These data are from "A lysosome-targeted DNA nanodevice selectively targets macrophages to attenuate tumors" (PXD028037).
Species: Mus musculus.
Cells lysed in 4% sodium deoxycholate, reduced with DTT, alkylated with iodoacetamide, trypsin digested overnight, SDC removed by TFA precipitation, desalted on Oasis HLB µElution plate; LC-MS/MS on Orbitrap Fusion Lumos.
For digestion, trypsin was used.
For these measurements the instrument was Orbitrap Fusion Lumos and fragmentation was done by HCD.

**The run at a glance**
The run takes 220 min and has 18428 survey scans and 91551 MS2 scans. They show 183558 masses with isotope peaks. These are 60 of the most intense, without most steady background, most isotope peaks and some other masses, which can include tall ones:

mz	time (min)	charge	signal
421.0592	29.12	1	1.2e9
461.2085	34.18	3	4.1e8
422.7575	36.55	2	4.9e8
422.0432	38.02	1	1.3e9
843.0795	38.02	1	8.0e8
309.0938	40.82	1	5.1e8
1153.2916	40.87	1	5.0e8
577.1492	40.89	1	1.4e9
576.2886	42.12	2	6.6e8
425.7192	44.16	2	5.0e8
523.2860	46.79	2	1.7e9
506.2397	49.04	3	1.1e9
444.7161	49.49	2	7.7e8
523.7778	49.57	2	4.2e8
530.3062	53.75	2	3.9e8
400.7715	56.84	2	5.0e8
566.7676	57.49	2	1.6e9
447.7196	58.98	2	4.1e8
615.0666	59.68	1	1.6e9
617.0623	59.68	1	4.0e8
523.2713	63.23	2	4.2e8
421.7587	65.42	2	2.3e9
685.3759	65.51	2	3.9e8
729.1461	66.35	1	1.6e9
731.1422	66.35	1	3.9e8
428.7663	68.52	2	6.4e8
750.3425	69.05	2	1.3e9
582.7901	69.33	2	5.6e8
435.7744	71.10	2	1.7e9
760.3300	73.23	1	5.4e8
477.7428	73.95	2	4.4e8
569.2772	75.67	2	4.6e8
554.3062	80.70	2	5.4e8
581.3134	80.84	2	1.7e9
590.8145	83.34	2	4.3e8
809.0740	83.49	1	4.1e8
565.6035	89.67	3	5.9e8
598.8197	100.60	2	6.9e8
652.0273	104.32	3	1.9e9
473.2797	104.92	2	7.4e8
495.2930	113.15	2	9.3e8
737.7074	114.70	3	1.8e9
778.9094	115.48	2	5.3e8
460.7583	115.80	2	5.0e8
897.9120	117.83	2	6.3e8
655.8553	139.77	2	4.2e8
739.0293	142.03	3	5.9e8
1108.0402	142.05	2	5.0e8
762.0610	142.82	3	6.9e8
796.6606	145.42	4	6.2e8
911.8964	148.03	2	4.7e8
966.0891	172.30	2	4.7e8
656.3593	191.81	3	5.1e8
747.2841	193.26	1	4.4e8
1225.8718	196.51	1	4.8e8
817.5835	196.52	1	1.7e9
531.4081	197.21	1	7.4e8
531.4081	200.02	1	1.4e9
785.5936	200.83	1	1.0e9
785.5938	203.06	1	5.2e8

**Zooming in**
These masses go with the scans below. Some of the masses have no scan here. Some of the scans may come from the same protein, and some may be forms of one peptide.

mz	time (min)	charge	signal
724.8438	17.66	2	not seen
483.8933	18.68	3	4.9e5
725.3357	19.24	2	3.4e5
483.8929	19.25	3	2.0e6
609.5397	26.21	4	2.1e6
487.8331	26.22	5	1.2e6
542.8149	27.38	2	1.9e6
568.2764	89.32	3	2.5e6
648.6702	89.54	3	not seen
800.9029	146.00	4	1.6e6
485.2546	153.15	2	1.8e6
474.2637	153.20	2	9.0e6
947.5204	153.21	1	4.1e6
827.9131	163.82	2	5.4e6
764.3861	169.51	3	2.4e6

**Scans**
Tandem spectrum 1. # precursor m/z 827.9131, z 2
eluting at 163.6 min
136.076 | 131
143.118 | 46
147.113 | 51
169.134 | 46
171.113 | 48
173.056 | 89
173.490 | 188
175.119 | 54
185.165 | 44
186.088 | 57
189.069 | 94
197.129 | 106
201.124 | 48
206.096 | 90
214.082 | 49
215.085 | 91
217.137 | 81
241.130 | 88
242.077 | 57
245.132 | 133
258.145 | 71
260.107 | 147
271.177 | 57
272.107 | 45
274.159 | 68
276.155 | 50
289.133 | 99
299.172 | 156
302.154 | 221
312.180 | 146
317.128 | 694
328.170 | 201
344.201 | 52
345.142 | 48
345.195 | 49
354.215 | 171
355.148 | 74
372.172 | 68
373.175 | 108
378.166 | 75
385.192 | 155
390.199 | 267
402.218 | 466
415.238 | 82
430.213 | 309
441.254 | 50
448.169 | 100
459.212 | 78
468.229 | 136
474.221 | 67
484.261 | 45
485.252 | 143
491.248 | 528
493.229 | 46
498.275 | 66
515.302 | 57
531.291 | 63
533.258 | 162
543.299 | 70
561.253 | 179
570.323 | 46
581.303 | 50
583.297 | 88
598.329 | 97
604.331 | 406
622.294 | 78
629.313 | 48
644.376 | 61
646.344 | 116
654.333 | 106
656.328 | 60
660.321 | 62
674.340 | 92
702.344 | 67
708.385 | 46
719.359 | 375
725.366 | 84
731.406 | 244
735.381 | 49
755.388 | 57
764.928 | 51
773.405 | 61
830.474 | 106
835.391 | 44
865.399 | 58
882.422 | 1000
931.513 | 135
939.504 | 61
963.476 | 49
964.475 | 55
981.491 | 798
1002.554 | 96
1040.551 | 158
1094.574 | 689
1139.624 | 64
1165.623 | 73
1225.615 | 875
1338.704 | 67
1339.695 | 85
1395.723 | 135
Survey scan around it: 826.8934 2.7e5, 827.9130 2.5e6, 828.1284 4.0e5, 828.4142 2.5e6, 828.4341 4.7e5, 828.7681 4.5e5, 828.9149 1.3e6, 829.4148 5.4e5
Call: GAMGIMLVYDITNEK (99%)
From: Ras-related protein Rab-8B (Rab8b, P61028) (or a close relative)
Annotated peaks:
ion	m/z
Y immonium	136.08
internal GI-28	143.12
y1	147.11
internal GI	171.11
internal MG	189.07
internal IM-28	217.14
internal IM	245.13
y2-18	258.15
b3	260.11
y2	276.16
a4	289.13
internal MGI	302.15
b4	317.13
internal MLV	344.20
internal TNE	345.14
y3-17	373.18
internal VYD	378.17
y3	390.20
a5	402.22
internal GIML	415.24
b5	430.21
y4-17	474.22
y4	491.25
internal YDIT	493.23
a6	533.26
b6	561.25
y5	604.33
a7	646.34
b7-18	656.33
b7	674.34
y6	719.36
b8-18	755.39
b8	773.41
y7-17	865.40
y7	882.42
y8-18	963.48
y8-18+i	964.48
y8	981.49
y9	1094.57
y10	1225.62
y11	1338.70
y12	1395.72
Another precursor seems to contribute: ALDQGIPITSASYYATVSLEQVR (3+, m/z 828.10): y1 175.12, y4 531.29, y5 644.38, y6 731.41, y7 830.47, y9 1002.55, y10 1165.62

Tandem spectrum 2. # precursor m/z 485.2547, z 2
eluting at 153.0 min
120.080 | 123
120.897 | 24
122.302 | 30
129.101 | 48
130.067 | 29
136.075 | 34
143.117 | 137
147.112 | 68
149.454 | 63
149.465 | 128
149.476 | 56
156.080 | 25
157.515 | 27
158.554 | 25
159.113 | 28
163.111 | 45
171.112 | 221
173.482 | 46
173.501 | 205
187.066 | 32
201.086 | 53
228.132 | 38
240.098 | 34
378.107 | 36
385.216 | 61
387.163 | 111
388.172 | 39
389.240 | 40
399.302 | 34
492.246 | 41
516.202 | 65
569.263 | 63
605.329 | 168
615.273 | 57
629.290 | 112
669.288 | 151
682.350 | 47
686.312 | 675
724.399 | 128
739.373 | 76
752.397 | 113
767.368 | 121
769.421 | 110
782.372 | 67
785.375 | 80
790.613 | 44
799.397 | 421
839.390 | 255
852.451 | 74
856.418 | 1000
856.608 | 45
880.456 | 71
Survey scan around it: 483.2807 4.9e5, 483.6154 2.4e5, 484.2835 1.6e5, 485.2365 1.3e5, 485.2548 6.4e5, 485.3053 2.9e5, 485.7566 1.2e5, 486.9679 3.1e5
Call: LGLGLEFQA and a sodium ion in place of a proton (+21.982 Da), position not fixed by the fragments (90%)
From: Non-selective voltage-gated ion channel VDAC1 (Vdac1, Q60932)
Annotated peaks:
ion	m/z
F immonium	120.08
a2	143.12
b2	171.11
y2-17	201.09
internal GLG	228.13
y4	516.20
b6	605.33
y5	629.29
y6-17	669.29
y6	686.31
a7	724.40
b7	752.40
y7-17	782.37
y7	799.40
y8-17	839.39
y8	856.42
b8	880.46

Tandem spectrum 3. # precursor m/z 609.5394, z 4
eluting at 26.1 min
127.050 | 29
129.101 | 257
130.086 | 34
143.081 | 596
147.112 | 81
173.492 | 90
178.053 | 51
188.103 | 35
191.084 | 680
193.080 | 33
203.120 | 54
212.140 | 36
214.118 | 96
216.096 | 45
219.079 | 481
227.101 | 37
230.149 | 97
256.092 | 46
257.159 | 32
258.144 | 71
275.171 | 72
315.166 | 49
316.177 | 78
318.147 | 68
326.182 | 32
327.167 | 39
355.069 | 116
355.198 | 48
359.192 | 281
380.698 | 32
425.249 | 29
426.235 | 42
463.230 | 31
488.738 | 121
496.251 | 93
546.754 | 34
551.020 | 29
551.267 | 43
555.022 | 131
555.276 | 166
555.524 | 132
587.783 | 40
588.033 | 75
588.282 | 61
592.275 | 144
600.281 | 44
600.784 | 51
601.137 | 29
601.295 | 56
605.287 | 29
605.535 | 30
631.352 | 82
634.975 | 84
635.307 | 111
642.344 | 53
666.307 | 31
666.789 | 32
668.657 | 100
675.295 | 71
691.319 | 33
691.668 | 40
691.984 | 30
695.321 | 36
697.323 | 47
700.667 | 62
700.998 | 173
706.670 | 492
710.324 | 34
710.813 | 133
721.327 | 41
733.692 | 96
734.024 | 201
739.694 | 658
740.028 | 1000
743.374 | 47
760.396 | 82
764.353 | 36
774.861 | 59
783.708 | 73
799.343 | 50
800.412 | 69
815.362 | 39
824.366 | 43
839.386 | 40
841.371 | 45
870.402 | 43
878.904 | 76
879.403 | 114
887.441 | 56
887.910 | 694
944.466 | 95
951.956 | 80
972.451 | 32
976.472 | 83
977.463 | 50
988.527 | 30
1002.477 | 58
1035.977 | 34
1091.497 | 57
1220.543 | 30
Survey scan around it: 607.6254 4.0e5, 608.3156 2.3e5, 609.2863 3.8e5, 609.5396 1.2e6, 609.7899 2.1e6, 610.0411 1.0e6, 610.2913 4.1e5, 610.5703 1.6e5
Call: SMVNTKPEKAEEDSEEAREQK (99%)
From: Hsp90 co-chaperone Cdc37 (Cdc37, Q61081)
Annotated peaks:
ion	m/z
y1-18	129.10
y1-17	130.09
y1	147.11
internal NT-28	188.10
a2	191.08
internal TK-18	212.14
internal VN	214.12
internal NT	216.10
b2	219.08
internal PE	227.10
internal TK	230.15
y2-18	257.16
y2-17	258.14
y2	275.17
internal VNT	315.17
y5^2	316.18
b3	318.15
internal KPE	355.20
y6^2	380.70
internal PEKA	426.24
y8^2	488.74
y19^4	555.02
internal PEKAE	555.28
y20^4	587.78
y20^4+i	588.03
y20^4+2i	588.28
y15^3	592.28
prec-17^4	605.29
prec-17^4+i	605.54
y5	631.35
y16^3	634.98
y16^3+i	635.31
y11-17^2	666.79
y17^3	668.66
y11^2	675.30
y18^3	706.67
y12^2	710.81
b13-18^2	721.33
y19^3	739.69
y19^3+i	740.03
y6-17	743.37
y6	760.40
y13^2	774.86
y14^2	839.39
b8-17	870.40
y15-18^2	878.90
y15-17^2	879.40
b8	887.44
y15^2	887.91
y16^2	951.96
y8	976.47
y17^2	1002.48
y9	1091.50
y10	1220.54
Another precursor seems to contribute: GSEGSGTSPVPDK (2+, m/z 609.29): y3 359.19, y6 642.34, y8 800.41, y10 944.47

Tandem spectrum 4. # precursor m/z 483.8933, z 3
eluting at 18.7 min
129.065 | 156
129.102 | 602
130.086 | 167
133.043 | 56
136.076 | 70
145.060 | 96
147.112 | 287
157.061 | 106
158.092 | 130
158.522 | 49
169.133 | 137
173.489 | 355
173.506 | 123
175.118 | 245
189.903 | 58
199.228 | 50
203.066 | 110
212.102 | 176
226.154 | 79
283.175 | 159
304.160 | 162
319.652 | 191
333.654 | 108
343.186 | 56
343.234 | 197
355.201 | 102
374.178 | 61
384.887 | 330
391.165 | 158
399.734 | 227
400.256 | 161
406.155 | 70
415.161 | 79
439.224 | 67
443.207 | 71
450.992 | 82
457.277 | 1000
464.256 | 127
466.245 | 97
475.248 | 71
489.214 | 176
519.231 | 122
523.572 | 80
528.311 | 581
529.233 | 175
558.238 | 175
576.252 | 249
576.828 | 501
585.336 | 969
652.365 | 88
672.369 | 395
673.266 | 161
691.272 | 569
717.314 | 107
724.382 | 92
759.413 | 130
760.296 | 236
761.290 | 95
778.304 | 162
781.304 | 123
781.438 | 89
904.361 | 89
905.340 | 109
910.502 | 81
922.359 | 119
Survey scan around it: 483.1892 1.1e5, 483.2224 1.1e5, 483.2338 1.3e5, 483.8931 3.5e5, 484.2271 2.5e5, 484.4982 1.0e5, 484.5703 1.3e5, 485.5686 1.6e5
Call: KMNDSN[Deamidated]SSGAGGPVK (99%)
From: Ras-related protein Rab-8B (Rab8b, P61028)
Annotated peaks:
ion	m/z
internal GA	129.07
y1-18	129.10
y1-17	130.09
internal SG	145.06
y1	147.11
internal DS	203.07
internal GGP	212.10
y3	343.23
y4	400.26
y5	457.28
b4	489.21
y6	528.31
b5-18	558.24
y7	585.34
y8	672.37
b6-18	673.27
b6	691.27
b7-18	760.30
b7	778.30
b9-17	905.34
b9	922.36

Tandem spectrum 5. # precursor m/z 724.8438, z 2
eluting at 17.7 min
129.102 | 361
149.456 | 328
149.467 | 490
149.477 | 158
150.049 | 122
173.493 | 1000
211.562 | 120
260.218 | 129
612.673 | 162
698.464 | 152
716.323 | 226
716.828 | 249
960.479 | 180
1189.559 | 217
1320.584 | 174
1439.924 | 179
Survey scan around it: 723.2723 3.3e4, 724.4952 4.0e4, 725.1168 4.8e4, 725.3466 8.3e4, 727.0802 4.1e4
Call: KMNDSNSSGAGGPVK (60%); something unlisted (40%)
From: Ras-related protein Rab-8B (Rab8b, P61028), if the peptide is right
Annotated peaks:
ion	m/z
y1-18	129.10
prec-17^2	716.32
prec-17^2+i	716.83
y11	960.48
y13	1189.56
y14	1320.58

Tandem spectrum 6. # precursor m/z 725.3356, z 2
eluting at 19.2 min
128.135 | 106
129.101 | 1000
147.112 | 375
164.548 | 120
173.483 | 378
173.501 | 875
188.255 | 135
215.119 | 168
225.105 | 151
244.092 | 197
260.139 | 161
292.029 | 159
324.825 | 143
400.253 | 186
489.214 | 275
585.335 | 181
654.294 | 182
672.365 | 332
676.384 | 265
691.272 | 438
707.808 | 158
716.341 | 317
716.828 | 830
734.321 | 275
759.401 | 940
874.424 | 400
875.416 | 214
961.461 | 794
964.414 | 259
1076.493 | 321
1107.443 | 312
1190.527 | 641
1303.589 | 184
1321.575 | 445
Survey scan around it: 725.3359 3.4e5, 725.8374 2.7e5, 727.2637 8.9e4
Same neutral mass as scan 4, in a different charge state. Recurring here: scan 4's b4, b6, y1, y4, y7 and y8.
Call: KMNDSN[Deamidated]SSGAGGPVK (99%)
From: Ras-related protein Rab-8B (Rab8b, P61028)
Annotated peaks:
ion	m/z
y1-18	129.10
y1	147.11
b2	260.14
y4	400.25
b4	489.21
y7	585.34
y8	672.37
b6	691.27
prec-18^2	716.34
prec-17^2	716.83
y9	759.40
y10	874.42
y11	961.46
y12	1076.49
b12	1107.44
y13	1190.53
y14	1321.58

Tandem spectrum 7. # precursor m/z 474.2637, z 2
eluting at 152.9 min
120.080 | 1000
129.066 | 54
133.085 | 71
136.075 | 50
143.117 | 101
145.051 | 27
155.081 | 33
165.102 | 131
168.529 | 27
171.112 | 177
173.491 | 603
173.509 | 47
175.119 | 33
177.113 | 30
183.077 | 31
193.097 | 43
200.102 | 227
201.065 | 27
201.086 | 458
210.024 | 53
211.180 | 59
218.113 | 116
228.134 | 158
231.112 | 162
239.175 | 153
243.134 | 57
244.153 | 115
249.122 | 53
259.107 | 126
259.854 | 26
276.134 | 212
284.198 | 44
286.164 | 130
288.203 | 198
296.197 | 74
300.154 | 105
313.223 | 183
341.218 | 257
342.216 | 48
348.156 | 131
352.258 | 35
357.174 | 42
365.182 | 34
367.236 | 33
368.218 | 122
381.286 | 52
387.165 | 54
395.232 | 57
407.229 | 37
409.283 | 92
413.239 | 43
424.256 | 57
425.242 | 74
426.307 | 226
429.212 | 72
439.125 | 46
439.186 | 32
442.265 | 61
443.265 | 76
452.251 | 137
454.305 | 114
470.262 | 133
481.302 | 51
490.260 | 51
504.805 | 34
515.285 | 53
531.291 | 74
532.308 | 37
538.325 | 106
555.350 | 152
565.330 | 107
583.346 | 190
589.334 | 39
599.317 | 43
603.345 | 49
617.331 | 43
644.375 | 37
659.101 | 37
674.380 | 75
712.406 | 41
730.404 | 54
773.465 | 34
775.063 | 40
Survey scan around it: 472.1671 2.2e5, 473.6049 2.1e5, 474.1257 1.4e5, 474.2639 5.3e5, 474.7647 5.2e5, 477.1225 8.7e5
Against scan 2, this peptide measures about 21.98 Da lighter. Shared peaks include scan 2's b2. Shifted by that mass: scan 2's b6 to 583.35, b7 to 730.40.
Call: LGLGLEFQA (99%)
From: Non-selective voltage-gated ion channel VDAC1 (Vdac1, Q60932)
Annotated peaks:
ion	m/z
F immonium	120.08
a2	143.12
b2	171.11
y2-18	200.10
y2-17	201.09
y2	218.11
internal GLG	228.13
b3	284.20
internal GLE	300.15
a4	313.22
b4	341.22
y3-17	348.16
y3	365.18
internal LGLE	413.24
a5	426.31
b5	454.31
a6	555.35
b6-18	565.33
b6	583.35
b7-18	712.41
b7	730.40

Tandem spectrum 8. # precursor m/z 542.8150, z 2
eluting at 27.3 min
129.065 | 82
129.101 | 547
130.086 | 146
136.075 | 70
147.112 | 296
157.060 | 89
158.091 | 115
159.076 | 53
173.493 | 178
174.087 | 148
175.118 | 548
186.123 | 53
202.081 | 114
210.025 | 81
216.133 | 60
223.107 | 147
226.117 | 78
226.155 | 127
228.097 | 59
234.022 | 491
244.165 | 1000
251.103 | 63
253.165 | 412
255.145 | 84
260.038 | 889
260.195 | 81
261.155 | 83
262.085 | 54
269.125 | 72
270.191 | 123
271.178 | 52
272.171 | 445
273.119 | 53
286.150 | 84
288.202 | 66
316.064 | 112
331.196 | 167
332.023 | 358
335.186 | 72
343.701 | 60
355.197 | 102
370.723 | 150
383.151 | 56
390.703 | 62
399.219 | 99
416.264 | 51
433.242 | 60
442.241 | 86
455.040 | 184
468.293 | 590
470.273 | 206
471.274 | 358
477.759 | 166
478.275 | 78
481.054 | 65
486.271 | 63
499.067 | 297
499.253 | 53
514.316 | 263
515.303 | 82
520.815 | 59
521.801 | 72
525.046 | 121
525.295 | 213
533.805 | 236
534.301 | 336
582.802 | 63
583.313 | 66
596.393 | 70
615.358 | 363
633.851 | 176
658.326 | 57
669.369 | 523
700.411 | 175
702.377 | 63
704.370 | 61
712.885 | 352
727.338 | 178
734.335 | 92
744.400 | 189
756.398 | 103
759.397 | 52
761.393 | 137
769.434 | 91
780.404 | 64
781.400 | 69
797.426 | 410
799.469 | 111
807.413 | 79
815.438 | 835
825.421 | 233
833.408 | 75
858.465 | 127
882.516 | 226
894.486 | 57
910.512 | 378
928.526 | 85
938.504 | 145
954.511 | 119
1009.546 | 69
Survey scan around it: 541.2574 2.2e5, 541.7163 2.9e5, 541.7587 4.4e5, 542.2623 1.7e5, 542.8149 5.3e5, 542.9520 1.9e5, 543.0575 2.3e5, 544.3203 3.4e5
Call: LRAEAQQLR (99%)
From: Hsp90 co-chaperone Cdc37 (Cdc37, Q61081)
Annotated peaks:
ion	m/z
y1-17	158.09
y1	175.12
b2-17	253.17
b2	270.19
y2-17	271.18
y2	288.20
b6^2	335.19
b7-17^2	390.70
b7^2	399.22
y3	416.26
b4	470.27
y8-17^2	477.76
y8^2	486.27
prec-18^2	533.81
prec-17^2	534.30
y5	615.36
b6	669.37
y6	744.40
a7	769.43
b7-17	780.40
b7	797.43
y7	815.44
a8	882.52
b8	910.51
y8-17	954.51

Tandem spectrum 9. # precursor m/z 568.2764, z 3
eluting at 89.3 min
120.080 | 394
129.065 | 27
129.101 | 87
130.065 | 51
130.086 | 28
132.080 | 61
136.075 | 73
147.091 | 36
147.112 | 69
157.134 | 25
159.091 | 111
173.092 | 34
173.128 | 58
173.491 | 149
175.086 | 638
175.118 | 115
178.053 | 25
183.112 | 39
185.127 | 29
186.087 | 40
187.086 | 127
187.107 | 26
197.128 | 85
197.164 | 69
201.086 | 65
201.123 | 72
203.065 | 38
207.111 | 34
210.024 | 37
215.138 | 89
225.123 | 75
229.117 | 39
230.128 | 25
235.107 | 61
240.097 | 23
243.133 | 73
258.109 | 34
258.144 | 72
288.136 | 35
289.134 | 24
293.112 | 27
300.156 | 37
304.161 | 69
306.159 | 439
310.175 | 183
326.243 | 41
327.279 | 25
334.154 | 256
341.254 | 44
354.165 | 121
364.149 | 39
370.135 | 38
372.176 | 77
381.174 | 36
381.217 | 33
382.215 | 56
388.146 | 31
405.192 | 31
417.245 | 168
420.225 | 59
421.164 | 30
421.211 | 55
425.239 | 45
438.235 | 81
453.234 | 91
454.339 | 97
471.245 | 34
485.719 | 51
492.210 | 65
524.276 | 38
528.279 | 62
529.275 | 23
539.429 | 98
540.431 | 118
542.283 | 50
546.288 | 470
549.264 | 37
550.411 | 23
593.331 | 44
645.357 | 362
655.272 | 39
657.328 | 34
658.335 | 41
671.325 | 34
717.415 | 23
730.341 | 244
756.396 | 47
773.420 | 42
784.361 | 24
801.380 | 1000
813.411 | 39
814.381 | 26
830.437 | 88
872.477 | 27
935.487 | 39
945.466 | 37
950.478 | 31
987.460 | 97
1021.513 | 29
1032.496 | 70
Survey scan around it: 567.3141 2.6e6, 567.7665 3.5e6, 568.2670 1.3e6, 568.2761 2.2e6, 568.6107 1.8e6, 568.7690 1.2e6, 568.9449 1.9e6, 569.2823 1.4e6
Call: ELEVAESDGQVELER (99%)
From: Hsp90 co-chaperone Cdc37 (Cdc37, Q61081)
Annotated peaks:
ion	m/z
y1	175.12
a2	215.14
b2-18	225.12
b2	243.13
internal EVA	300.16
y2	304.16
b3-18	354.17
b3	372.18
internal SDGQ	388.15
y3	417.25
b4-18	453.23
b4	471.25
b5-18	524.28
y4-18	528.28
b5	542.28
y4	546.29
y5	645.36
b6	671.33
y6-17	756.40
y6	773.42
y7-17	813.41
y7	830.44
y8	945.47
y9	1032.50

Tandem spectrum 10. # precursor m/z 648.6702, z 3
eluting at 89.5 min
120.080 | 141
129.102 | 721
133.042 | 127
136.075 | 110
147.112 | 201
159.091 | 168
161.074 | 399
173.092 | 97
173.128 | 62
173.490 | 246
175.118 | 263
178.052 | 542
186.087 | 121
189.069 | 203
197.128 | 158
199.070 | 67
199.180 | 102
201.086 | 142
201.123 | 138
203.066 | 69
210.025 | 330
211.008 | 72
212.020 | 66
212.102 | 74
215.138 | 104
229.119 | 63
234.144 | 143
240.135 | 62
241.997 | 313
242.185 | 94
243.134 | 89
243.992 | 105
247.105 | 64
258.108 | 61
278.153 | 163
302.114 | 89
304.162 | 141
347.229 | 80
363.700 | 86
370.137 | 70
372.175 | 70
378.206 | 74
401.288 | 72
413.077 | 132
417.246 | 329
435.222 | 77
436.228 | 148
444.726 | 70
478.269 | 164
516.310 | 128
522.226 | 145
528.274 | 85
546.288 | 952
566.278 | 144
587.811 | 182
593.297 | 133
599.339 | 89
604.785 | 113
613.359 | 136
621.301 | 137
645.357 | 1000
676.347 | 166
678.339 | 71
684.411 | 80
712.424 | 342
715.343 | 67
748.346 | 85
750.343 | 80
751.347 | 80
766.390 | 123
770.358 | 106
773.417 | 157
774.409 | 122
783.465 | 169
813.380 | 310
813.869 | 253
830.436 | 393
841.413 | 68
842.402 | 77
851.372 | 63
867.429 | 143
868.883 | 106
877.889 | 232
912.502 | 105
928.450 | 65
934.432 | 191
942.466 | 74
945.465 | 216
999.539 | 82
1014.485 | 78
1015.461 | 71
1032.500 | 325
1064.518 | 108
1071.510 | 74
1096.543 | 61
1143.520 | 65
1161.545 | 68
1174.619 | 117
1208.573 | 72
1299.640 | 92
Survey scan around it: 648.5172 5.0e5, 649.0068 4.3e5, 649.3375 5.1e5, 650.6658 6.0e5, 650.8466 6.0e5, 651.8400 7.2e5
Against scan 9, the neutral mass is about 241.18 Da heavier. Shared peaks include scan 9's y2, y3, y4, y5, y6, y7, y8 and y9. Shifted by that mass: scan 9's b3 to 613.36 (b5 here), b4 to 712.42 (b6 here), b5 to 783.47 (b7 here), b6 to 912.50 (b8 here).
Call: LKELEVAESDGQVELER (99%)
From: Hsp90 co-chaperone Cdc37 (Cdc37, Q61081)
Annotated peaks:
ion	m/z
y1	175.12
b4-17^2	234.14
b2	242.19
y2	304.16
internal ELE	372.18
y6-18^2	378.21
y3	417.25
y4-18	528.27
y4	546.29
b5	613.36
y5	645.36
b6	712.42
y6	773.42
b7	783.47
y7	830.44
b8	912.50
y8-17	928.45
y8	945.47
b9	999.54
y9-18	1014.49
y9-17	1015.46
y9	1032.50
b10-18	1096.54
y10-18	1143.52
y10	1161.55
b12	1299.64

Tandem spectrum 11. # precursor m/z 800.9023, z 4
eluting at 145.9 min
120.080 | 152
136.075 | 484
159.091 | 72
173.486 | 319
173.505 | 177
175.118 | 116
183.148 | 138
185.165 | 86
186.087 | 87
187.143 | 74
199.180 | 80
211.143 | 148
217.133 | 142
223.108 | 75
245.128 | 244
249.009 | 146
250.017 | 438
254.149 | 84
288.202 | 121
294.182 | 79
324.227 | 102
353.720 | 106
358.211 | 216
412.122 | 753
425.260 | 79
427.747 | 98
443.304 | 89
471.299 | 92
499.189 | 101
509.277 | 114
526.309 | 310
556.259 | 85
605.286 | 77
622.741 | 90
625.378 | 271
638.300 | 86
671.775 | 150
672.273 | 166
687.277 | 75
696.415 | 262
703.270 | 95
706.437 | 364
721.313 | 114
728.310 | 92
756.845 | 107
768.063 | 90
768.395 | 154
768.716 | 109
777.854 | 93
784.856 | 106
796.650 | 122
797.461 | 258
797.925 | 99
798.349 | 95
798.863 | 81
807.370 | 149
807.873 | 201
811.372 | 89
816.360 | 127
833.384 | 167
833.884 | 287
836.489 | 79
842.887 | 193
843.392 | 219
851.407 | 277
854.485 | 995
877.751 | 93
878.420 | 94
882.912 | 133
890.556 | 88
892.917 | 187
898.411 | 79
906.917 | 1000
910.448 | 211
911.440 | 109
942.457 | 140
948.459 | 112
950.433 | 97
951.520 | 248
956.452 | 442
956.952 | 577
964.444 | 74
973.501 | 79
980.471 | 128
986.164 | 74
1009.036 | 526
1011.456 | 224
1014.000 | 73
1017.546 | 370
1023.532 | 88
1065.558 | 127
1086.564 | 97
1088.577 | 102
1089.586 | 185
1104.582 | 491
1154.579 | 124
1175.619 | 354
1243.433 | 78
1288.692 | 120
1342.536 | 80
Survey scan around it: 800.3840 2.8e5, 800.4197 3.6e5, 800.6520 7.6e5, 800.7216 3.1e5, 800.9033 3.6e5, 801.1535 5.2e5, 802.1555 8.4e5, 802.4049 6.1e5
Call: none found
A peptide near this m/z would explain some peaks: FPIIVSQDC[Carbamidomethyl]GHEETAQVIASYGTAVTHIR (4+, m/z 800.65): y1 175.12, b2 245.13, y2 288.20, b3 358.21, y3 425.26, b4 471.30, y4 526.31, y5 625.38, y6 696.42, y7 797.46, y8 854.49, y9 1017.55, y10 1104.58, y11 1175.62, y12 1288.69

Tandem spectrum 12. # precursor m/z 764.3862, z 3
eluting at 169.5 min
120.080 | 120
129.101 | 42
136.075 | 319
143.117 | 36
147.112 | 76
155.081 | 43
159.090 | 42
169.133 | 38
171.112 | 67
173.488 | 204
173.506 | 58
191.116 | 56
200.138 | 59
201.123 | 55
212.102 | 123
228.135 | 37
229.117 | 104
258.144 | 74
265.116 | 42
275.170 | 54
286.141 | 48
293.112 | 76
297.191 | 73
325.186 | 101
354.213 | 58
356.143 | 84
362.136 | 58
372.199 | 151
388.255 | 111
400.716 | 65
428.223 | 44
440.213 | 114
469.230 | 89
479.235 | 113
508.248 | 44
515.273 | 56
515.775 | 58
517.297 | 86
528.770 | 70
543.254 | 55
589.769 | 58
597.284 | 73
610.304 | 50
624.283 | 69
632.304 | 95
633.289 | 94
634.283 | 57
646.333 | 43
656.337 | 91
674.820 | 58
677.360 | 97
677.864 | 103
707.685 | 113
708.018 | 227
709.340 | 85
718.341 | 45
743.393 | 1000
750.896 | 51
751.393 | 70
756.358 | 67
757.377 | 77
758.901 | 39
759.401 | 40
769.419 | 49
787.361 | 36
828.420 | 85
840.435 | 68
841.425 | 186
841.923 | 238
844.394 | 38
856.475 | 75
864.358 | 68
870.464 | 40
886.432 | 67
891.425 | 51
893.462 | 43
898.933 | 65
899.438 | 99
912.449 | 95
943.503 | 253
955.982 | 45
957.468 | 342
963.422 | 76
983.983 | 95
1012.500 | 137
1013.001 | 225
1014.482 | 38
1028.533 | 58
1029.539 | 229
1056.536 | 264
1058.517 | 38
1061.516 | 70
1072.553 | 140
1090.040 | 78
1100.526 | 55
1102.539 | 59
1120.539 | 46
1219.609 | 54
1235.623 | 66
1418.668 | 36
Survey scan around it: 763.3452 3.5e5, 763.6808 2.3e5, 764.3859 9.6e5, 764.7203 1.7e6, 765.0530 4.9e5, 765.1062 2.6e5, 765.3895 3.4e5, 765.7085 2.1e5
Call: LGPGGLDPVEVYESLPEELQK, carrying a sodium ion in place of a proton (+21.982 Da) at an undetermined site (90%)
From: Hsp90 co-chaperone Cdc37 (Cdc37, Q61081)
Annotated peaks:
ion	m/z
y1-18	129.10
Y immonium	136.08
a2	143.12
y1	147.11
b2	171.11
internal GPG	212.10
internal GGL	228.14
y2-17	258.14
y2	275.17
a4	297.19
b4	325.19
internal PEE	356.14
y6^2	372.20
y3	388.26
internal LPEE	469.23
y4	517.30
internal PEELQ	597.28
b7	632.30
y5	646.33
y19^3	707.69
y19^3+i	708.02
y6	743.39
b9	828.42
y7	856.48
y15^2	898.93
y15^2+i	899.44
y8	943.50
b10	957.47
y17^2	983.98
y18^2	1012.50
y18^2+i	1013.00
a11	1028.53
b11	1056.54
y9	1072.55
b12	1219.61
y10	1235.62

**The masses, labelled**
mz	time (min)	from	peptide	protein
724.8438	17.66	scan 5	KMNDSNSSGAGGPVK (uncertain)	Rab8b, if the peptide is right
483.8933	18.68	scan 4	KMNDSN[Deamidated]SSGAGGPVK	Rab8b
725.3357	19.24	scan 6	KMNDSN[Deamidated]SSGAGGPVK	Rab8b
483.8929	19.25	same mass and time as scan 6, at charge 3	KMNDSN[Deamidated]SSGAGGPVK	Rab8b
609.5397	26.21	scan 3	SMVNTKPEKAEEDSEEAREQK	Cdc37
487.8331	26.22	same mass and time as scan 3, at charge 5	SMVNTKPEKAEEDSEEAREQK	Cdc37
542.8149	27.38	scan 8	LRAEAQQLR	Cdc37
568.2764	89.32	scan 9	ELEVAESDGQVELER	Cdc37
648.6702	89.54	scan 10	LKELEVAESDGQVELER	Cdc37
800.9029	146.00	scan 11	not assigned	-
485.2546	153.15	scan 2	LGLGLEFQA with a sodium ion in place of a proton (+21.982 Da) (unlocalised)	Vdac1
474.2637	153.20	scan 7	LGLGLEFQA	Vdac1
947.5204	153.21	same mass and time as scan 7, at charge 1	LGLGLEFQA	Vdac1
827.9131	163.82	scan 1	GAMGIMLVYDITNEK	Rab8b (or a close relative)
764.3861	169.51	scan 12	LGPGGLDPVEVYESLPEELQK + a sodium ion in place of a proton (+21.982 Da) (site open)	Cdc37

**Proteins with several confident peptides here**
- Scans 1, 4 and 6: 2 peptides of Ras-related protein Rab-8B (Rab8b, P61028). These scans cover residues 80-94 and 176-190 of its 207 residues. 1 of the peptides could also come from a close relative. Scan 5 may belong here too.
- Scans 3, 8, 9, 10 and 12: 5 peptides of Hsp90 co-chaperone Cdc37 (Cdc37, Q61081). These scans cover residues 68-93, 128-148 and 288-308 of its 379 residues.